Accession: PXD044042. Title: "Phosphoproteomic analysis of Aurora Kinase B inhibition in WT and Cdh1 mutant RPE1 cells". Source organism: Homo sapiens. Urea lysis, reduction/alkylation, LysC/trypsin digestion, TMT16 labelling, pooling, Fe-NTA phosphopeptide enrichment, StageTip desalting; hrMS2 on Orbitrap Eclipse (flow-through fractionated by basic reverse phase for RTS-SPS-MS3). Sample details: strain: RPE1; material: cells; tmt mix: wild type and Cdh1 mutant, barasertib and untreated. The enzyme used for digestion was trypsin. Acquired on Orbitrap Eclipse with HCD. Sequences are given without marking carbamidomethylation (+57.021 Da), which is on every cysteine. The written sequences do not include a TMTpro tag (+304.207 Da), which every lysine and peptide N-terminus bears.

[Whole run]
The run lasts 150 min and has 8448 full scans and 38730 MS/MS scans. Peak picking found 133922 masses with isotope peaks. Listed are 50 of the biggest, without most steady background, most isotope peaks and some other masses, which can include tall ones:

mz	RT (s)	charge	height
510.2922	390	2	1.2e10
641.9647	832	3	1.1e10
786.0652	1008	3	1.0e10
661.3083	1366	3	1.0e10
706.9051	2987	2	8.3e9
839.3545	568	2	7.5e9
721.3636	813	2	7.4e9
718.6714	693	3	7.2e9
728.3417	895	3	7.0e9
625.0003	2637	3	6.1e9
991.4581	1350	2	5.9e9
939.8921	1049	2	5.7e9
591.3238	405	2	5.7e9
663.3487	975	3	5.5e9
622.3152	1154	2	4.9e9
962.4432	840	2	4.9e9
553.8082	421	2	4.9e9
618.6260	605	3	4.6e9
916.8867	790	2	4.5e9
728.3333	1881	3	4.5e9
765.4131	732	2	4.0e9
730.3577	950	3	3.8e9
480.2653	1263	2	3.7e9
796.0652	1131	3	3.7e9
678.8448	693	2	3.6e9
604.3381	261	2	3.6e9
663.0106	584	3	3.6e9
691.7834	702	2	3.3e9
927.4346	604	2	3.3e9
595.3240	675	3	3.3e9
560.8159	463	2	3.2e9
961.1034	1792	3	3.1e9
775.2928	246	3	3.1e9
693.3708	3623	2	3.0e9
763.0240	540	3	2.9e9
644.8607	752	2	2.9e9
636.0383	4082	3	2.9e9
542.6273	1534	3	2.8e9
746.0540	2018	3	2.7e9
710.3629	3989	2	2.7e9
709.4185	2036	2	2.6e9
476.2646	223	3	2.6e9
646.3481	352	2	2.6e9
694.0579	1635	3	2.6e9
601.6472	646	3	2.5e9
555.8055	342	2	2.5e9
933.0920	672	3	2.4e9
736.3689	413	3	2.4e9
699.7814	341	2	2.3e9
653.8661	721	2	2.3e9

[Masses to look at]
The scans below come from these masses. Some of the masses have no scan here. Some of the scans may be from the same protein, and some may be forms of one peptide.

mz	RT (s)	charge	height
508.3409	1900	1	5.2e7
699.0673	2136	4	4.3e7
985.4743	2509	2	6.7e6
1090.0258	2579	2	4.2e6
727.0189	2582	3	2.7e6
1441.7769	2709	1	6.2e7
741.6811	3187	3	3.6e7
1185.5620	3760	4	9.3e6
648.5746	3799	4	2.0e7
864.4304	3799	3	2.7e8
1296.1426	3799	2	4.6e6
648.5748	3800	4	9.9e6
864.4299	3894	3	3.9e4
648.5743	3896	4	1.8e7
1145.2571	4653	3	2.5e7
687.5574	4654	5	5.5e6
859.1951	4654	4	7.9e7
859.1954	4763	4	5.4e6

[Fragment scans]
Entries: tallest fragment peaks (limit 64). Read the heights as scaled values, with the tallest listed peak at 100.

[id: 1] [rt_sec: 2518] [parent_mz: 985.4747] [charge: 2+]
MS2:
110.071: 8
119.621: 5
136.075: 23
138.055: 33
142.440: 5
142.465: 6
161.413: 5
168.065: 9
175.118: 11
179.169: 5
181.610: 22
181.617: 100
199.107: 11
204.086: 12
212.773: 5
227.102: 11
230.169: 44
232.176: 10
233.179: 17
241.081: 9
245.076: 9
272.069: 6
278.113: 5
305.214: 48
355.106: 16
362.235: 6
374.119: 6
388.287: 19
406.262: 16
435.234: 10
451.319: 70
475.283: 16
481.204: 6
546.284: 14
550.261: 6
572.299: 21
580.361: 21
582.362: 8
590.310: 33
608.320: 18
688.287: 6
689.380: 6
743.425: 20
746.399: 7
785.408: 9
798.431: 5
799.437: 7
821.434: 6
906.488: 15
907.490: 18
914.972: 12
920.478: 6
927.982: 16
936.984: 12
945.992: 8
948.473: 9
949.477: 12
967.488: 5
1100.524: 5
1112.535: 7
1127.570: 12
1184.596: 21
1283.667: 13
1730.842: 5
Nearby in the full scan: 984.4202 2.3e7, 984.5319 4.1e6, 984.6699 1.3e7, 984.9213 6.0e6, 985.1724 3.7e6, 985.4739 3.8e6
Fragment matches: y1 +K (451.319) | y2 +E (580.361) | y3 +Y (743.425) | y4 +Y (906.488) | b1 +T (406.262) | b3 +S(ph)D (688.287) | b2-H3PO4 (475.283) | b3-H3PO4 (590.310) | b4-H3PO4 (689.380) | b5-H3PO4 (746.399) | internal-GGY (278.113) | imm. Y (136.075) | tag ion (305.214)
Match: TS(ph)DVGGYYYEK
Probability: 95%
Other candidates: none

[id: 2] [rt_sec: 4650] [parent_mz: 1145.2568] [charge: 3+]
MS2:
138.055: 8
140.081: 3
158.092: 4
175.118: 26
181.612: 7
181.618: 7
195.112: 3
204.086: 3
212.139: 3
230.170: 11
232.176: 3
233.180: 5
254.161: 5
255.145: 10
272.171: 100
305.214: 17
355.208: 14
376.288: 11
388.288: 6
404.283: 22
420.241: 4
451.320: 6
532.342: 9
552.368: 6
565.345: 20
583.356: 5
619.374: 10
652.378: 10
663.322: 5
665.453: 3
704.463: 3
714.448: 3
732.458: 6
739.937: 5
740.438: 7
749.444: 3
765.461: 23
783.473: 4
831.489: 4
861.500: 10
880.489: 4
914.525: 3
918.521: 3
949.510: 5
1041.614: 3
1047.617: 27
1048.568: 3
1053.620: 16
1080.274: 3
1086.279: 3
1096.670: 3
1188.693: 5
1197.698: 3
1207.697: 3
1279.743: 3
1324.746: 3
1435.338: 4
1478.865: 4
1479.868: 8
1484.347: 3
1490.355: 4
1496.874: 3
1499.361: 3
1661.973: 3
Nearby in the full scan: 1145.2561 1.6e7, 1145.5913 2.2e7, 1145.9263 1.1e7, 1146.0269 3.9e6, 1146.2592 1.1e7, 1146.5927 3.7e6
Fragment matches: y1 +R (175.118) | y2 +P (272.171) | y5 +PLT(ph) (663.322) | b1 +V (404.283) | b2 +Q (532.342) | b3 +S (619.374) | b4 +L (732.458) | b5 +E (861.500) | b6 +G (918.521) | b8 +EK (1479.868) | b8(2+) (740.438) | y1-NH3 (158.092) | y2-H2O (254.161) | y2-NH3 (255.145) | y3-H3PO4 (355.208) | y5-H3PO4 (565.345) | y6-H3PO4 (652.378) | y7-H3PO4 (765.461) | b4-H2O (714.448) | b10-H3PO4 (1661.973) | b10-H3PO4(2+) (831.489) | a1 (376.288) | a4 (704.463) | tag ion (305.214)
Match: VQSLEGEKLS(ph)PKS(ph)DISPLT(ph)PR
Probability: 98%
Other candidates: none

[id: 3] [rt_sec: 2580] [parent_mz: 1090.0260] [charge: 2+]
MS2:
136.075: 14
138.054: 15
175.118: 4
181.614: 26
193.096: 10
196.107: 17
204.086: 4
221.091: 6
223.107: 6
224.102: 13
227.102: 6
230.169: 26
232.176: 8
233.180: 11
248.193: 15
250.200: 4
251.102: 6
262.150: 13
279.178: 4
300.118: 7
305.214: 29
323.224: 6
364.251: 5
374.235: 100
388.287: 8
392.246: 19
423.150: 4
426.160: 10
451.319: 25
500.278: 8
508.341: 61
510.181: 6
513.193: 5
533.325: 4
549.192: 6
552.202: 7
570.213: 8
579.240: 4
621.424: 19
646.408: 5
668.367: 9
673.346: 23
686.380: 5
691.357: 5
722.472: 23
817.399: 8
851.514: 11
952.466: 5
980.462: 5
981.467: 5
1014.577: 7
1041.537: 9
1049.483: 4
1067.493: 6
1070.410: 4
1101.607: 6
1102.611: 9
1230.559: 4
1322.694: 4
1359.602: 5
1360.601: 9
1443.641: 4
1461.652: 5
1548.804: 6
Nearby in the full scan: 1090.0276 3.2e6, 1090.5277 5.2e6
Fragment matches: y1 +K (451.319) | y2 +G (508.341) | y3 +I (621.424) | y4 +T (722.472) | y5 +E (851.514) | y6 +Y (1014.577) | y7 +S (1101.607) | b1 +S (392.246) | b4 +PSD (691.357) | b4-H2O (673.346) | b6-H3PO4 (817.399) | b7-H3PO4 (980.462) | b8-H3PO4 (1067.493) | b9-H3PO4 (1230.559) | b10-H3PO4 (1359.602) | a1 (364.251) | internal-PSD (300.118) | imm. Y (136.075) | tag ion (305.214) | b7-H3PO4+i (981.467) | b10-H3PO4+i (1360.601)
Match: SPSDS(ph)GYSYETIGK
Probability: 85%
Other candidates: SPS(ph)DSGYSYETIGK 5%; S(ph)PSDSGYSYETIGK 5%

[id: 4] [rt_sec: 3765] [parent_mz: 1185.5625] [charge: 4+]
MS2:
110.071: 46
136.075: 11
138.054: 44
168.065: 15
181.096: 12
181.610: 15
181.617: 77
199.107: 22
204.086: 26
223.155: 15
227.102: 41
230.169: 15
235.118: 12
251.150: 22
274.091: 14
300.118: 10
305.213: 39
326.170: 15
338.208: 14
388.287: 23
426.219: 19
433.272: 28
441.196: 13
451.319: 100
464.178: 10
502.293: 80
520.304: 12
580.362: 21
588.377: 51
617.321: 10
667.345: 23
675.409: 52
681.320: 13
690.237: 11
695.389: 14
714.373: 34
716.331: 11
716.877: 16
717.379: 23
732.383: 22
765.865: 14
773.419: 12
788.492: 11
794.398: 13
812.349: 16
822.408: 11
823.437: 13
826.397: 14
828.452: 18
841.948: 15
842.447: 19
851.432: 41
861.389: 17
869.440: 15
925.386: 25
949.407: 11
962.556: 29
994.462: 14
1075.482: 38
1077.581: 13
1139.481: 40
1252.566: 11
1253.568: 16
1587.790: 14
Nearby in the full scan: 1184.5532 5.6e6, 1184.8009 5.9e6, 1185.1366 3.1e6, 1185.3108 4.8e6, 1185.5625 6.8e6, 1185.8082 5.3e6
Fragment matches: y1 +K (451.319) | y2 +H (588.377) | y3 +S (675.409) | y3(2+) (338.208) | y4 +L (788.492) | y6 +SS (962.556) | y7 +D (1077.581) | y12(2+) (826.397) | b1 +Q (433.272) | b4 +S(ph)PD (812.349) | b5 +H (949.407) | b11(2+) (716.331) | b12(2+) +V (765.865) | b13(2+) +L (822.408) | y12-CH4SO (1587.790) | y12-CH4SO(2+) (794.398) | b2-H3PO4 (502.293) | b4-H3PO4 (714.373) | b5-H3PO4 (851.432) | b5-H3PO4(2+) (426.219) | b11-H3PO4(2+) (667.345) | b12-H3PO4(2+) (716.877) | b13-H3PO4(2+) (773.419) | b14-H3PO4(2+) (841.948) | internal-PT-H2O (181.096) | internal-PT (199.107) | internal-LH-CO (223.155) | internal-HP (235.118) | internal-LH (251.150) | internal-PSD (300.118) | internal-PSDM(ox)QD (690.237) | imm. H (110.071) | imm. Y (136.075) | tag ion (305.213) | b12-H3PO4(2+)+i (717.379) | b14-H3PO4(2+)+i (842.447)
Match: QS(ph)PDHPTVGAGVLHITENGPTEVDYSPSDM(ox)QDSSLSHK selected as M+2
Probability: 90%
Other candidates: none

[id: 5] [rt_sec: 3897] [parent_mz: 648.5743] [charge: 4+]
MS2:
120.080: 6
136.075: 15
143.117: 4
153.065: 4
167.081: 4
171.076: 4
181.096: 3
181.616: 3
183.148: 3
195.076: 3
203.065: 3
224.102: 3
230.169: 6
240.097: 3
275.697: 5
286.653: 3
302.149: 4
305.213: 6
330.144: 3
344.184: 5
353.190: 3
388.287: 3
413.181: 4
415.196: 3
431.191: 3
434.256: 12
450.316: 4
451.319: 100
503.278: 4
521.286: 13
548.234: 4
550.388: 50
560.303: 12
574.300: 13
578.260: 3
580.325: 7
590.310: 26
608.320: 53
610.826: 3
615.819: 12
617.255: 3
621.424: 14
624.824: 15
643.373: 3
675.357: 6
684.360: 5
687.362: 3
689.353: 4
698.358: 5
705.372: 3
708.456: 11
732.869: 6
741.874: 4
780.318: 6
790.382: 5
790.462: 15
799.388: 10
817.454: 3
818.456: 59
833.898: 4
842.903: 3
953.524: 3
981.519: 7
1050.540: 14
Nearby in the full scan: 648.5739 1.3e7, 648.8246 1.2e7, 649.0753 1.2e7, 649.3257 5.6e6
Fragment matches: y1 +K (451.319) | y2 +V (550.388) | y2(2+) (275.697) | y3 +A (621.424) | y4 +S (708.456) | b1 +E (434.256) | b2 +S (521.286) | b3 +S (608.320) | b4 +P (705.372) | b5 +L (818.456) | b6 +Y (981.519) | b2-H2O (503.278) | b3-H2O (590.310) | b4-H2O (687.362) | b7-H3PO4 (1050.540) | a3 (580.325) | a5 (790.462) | a6 (953.524) | internal-SD (203.065) | internal-PTFSD (548.234) | imm. F (120.080) | imm. Y (136.075) | tag ion (305.213)
Match: ESSPLYS(ph)PTFSDSTSAVK
Probability: 95%
Other candidates: none

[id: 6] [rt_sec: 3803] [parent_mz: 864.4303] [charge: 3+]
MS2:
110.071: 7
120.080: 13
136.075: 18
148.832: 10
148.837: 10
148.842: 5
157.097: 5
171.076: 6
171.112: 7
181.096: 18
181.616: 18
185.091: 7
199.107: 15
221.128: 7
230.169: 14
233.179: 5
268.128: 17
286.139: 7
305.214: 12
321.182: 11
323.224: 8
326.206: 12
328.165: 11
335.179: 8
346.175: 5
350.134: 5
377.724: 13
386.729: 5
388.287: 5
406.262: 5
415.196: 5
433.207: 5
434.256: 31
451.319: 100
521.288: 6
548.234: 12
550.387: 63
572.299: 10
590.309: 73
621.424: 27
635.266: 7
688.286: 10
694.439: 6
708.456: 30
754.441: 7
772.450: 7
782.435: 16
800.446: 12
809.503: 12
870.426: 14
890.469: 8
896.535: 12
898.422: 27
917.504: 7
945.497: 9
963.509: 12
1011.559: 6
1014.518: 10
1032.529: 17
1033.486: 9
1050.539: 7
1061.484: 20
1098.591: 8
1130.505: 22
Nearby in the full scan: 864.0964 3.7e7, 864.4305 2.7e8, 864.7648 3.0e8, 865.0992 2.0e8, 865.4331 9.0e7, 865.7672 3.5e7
The same neutral mass as scan 5, at another charge, but 2 min earlier. A modification may sit on another residue here, which would move the fragments between the two sites. The peaks in common include scan 5's b1, b2, y1, y2, y3 and y4.
Fragment matches: y1 +K (451.319) | y2 +V (550.387) | y3 +A (621.424) | y4 +S (708.456) | y5 +T (809.503) | y6 +S (896.535) | y7 +D (1011.559) | y8 +S (1098.591) | b1 +E (434.256) | b2 +S (521.288) | b3 +S(ph) (688.286) | b5 +PL (898.422) | b6 +Y (1061.484) | b3-H3PO4 (590.309) | b5-H3PO4 (800.446) | b6-H3PO4 (963.509) | b7-H3PO4 (1050.539) | b7-H2O (1130.505) | a1 (406.262) | a5 (870.426) | a6 (1033.486) | internal-SP-CO (157.097) | internal-AV (171.112) | internal-PT-H2O (181.096) | internal-SP (185.091) | internal-PT (199.107) | internal-SPT-H2O (268.128) | internal-SPT (286.139) | internal-PTF-H2O (328.165) | internal-PTF (346.175) | internal-FSD (350.134) | internal-SPTF (433.207) | internal-PTFSD (548.234) | internal-PTFSDS (635.266) | imm. F (120.080) | imm. Y (136.075) | tag ion (305.214)
Match: ESS(ph)PLYSPTFSDSTSAVK
Probability: 98%
Other candidates: none

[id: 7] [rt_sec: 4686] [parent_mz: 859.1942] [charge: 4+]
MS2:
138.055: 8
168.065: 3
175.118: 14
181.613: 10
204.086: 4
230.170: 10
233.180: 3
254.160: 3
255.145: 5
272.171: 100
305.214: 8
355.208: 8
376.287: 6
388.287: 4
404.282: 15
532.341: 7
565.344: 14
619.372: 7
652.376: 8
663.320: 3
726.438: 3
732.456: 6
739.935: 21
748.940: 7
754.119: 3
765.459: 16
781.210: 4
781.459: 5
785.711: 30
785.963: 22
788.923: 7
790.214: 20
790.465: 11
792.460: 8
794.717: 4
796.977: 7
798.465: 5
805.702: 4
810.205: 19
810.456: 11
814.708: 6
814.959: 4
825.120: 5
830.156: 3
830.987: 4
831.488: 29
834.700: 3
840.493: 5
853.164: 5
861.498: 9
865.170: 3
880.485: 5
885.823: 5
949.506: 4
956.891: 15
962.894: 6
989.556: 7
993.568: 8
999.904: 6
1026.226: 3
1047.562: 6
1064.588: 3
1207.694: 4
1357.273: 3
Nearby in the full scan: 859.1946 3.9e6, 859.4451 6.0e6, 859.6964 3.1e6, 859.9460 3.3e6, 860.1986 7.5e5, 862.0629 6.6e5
Same neutral mass as scan 2, in a different charge state. Recurring here: scan 2's b1, b2, b3, b4, b5, y1, y2 and y5.
Fragment matches: y1 +R (175.118) | y2 +P (272.171) | y5 +PLT(ph) (663.320) | b1 +V (404.282) | b2 +Q (532.341) | b3 +S (619.372) | b4 +L (732.456) | b5 +E (861.498) | b7 +GE (1047.562) | b9(2+) +KL (796.977) | y2-H2O (254.160) | y2-NH3 (255.145) | y3-H3PO4 (355.208) | y5-H3PO4 (565.344) | y6-H3PO4 (652.376) | y7-H3PO4 (765.459) | y11-H3PO4(2+) (788.923) | b10-H3PO4(2+) (831.488) | a1 (376.287) | precursor-H3PO4(4+) (834.700) | tag ion (305.214)
Match: VQSLEGEKLS(ph)PKS(ph)DISPLT(ph)PR
Probability: 98%
Other candidates: none

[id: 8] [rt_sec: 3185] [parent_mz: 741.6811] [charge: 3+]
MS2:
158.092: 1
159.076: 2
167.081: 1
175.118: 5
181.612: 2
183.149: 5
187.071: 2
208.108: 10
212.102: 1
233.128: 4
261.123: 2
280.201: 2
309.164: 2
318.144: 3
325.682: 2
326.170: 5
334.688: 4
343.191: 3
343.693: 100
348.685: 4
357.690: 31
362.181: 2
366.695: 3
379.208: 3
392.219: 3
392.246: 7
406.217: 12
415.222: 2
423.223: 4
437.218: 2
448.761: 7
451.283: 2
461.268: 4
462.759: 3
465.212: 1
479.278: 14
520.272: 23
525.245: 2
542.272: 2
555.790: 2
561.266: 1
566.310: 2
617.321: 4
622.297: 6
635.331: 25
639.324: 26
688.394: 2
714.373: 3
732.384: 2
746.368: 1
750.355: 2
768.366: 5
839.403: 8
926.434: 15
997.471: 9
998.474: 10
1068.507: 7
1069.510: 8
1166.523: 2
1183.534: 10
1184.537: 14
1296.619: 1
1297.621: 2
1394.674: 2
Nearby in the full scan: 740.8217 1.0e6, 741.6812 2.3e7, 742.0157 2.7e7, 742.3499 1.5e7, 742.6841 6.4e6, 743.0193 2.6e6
Fragment matches: y1 +R (175.118) | y3 +GF (379.208) | y4 +Y (542.272) | y5 +P (639.324) | y6 +E (768.366) | y7 +A (839.403) | y8 +S (926.434) | y9 +A (997.471) | y10 +A (1068.507) | y11 +D (1183.534) | y12 +I (1296.619) | b1 +S (392.246) | b2 +S (479.278) | b3 +S (566.310) | y1-NH3 (158.092) | y3-NH3 (362.181) | y4-NH3 (525.245) | y5-NH3 (622.297) | y6-H2O (750.355) | b2-H2O (461.268) | b4-H3PO4 (635.331) | b5-H3PO4 (732.384) | a2 (451.283) | internal-PYG (318.144) | internal-PID (326.170) | internal-PPID (423.223) | internal-PYGF (465.212) | y9+i (998.474) | y10+i (1069.510) | y11+i (1184.537)
Match: SSSS(ph)PPIDAASAEPYGFR
Probability: 98%
Other candidates: none

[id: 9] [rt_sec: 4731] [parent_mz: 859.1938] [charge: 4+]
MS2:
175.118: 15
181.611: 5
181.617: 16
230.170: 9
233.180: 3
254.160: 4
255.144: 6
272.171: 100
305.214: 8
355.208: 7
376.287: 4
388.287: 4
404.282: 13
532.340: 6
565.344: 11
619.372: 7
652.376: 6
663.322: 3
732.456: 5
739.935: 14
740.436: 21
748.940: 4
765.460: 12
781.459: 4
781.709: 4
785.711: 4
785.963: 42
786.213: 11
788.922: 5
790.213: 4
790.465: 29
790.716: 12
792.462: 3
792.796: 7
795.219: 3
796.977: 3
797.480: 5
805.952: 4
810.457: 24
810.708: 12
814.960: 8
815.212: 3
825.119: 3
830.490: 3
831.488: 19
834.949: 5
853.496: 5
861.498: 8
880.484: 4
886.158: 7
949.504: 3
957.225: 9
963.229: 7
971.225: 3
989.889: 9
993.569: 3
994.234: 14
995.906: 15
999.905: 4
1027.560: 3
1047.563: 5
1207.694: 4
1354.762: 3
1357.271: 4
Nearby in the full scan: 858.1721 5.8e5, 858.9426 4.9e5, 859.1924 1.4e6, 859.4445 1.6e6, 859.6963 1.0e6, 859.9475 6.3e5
Same precursor as scan 7. Recurring here: scan 7's b3, b4, b5, b7, b9(2+), y1, y2 and y5.
Fragment matches: y1 +R (175.118) | y2 +P (272.171) | y5 +PLT(ph) (663.322) | b1 +V (404.282) | b2 +Q (532.340) | b3 +S (619.372) | b4 +L (732.456) | b5 +E (861.498) | b7 +GE (1047.563) | b8(2+) +K (740.436) | b9(2+) +L (796.977) | b10(2+) +S(ph) (880.484) | y2-H2O (254.160) | y2-NH3 (255.144) | y3-H3PO4 (355.208) | y5-H3PO4 (565.344) | y6-H3PO4 (652.376) | y7-H3PO4 (765.460) | y11-H3PO4(2+) (788.922) | b10-H3PO4(2+) (831.488) | a1 (376.287) | tag ion (305.214) | b9(2+)+i (797.480)
Match: VQSLEGEKLS(ph)PKS(ph)DISPLT(ph)PR
Probability: 98%
Other candidates: none

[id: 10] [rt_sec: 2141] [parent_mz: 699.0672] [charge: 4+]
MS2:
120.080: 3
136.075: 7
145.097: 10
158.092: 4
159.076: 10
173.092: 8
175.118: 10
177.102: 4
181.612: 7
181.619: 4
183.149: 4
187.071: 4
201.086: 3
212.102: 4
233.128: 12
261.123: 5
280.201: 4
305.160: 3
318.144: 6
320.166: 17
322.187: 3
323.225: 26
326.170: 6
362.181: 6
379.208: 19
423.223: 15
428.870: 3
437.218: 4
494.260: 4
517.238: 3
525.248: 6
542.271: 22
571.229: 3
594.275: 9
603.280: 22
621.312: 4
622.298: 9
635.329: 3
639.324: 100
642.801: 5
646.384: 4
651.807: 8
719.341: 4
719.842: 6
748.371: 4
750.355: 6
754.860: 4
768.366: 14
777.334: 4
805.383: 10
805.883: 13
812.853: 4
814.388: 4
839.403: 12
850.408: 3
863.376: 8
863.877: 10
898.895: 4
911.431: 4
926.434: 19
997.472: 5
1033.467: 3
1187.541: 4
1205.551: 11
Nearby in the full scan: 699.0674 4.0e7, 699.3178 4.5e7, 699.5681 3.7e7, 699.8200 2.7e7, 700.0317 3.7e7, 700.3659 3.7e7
Against scan 8, the neutral mass is about 570.22 Da heavier. The peaks in common include that scan's y1, y3, y4, y5, y6, y7, y8 and y9.
Fragment matches: y1 +R (175.118) | y2 +F (322.187) | y3 +G (379.208) | y4 +Y (542.271) | y5 +P (639.324) | y5(2+) (320.166) | y6 +E (768.366) | y7 +A (839.403) | y8 +S (926.434) | y9 +A (997.472) | b7(2+) (525.248) | b13(2+) (863.376) | b14(2+) +A (898.895) | y1-NH3 (158.092) | y2-NH3 (305.160) | y3-NH3 (362.181) | y5-NH3 (622.298) | y6-H2O (750.355) | y16-H2O(2+) (863.877) | b9-H3PO4 (1205.551) | b9-H3PO4(2+) (603.280) | b10-H3PO4(2+) (651.807) | b13-H3PO4(2+) (814.388) | b21-H3PO4(2+) (1187.541) | internal-AT-CO (145.097) | internal-AS (159.076) | internal-AT (173.092) | internal-DA (187.071) | internal-AE (201.086) | internal-PY-CO (233.128) | internal-PY (261.123) | internal-PYG (318.144) | internal-PID (326.170) | internal-PPID (423.223) | internal-PPIDA (494.260) | imm. F (120.080) | imm. Y (136.075)
Match: TATCHSSSS(ph)PPIDAASAEPYGFR
Probability: 55%
Other candidates: TATCHSSS(ph)SPPIDAASAEPYGFR 15%; TATCHS(ph)SSSPPIDAASAEPYGFR 10%; TATCHSS(ph)SSPPIDAASAEPYGFR 10%

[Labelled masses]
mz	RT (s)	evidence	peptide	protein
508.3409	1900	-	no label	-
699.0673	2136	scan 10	TATCHSSSS(ph)PPIDAASAEPYGFR (site uncertain)	MAP1B
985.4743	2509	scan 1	TS(ph)DVGGYYYEK	MAP1B
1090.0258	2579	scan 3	SPSDS(ph)GYSYETIGK (site uncertain)	MAP1B
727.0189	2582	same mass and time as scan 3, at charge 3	SPSDS(ph)GYSYETIGK (site uncertain)	MAP1B
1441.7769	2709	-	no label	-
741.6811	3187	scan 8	SSSS(ph)PPIDAASAEPYGFR	MAP1B
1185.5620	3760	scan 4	QS(ph)PDHPTVGAGVLHITENGPTEVDYSPSDM(ox)QDSSLSHK selected as M+2	MAP1B
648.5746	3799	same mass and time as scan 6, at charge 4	ESS(ph)PLYSPTFSDSTSAVK	MAP1B
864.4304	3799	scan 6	ESS(ph)PLYSPTFSDSTSAVK	MAP1B
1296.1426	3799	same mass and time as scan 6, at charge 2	ESS(ph)PLYSPTFSDSTSAVK	MAP1B
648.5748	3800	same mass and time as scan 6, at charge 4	ESS(ph)PLYSPTFSDSTSAVK	MAP1B
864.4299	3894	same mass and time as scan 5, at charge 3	ESSPLYS(ph)PTFSDSTSAVK	MAP1B
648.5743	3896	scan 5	ESSPLYS(ph)PTFSDSTSAVK	MAP1B
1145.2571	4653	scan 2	VQSLEGEKLS(ph)PKS(ph)DISPLT(ph)PR	MAP1B
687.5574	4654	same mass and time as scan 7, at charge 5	VQSLEGEKLS(ph)PKS(ph)DISPLT(ph)PR	MAP1B
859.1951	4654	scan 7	VQSLEGEKLS(ph)PKS(ph)DISPLT(ph)PR	MAP1B
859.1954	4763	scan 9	VQSLEGEKLS(ph)PKS(ph)DISPLT(ph)PR	MAP1B

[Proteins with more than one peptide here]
- Scans 1, 2, 3, 4, 5, 6, 7, 8, 9 and 10: 7 peptides of Microtubule-associated protein 1B (MAP1B, P46821). These scans cover residues 1665-1702, 1770-1808, 1811-1833, 1898-1908 and 1915-1928 of its 2468 residues.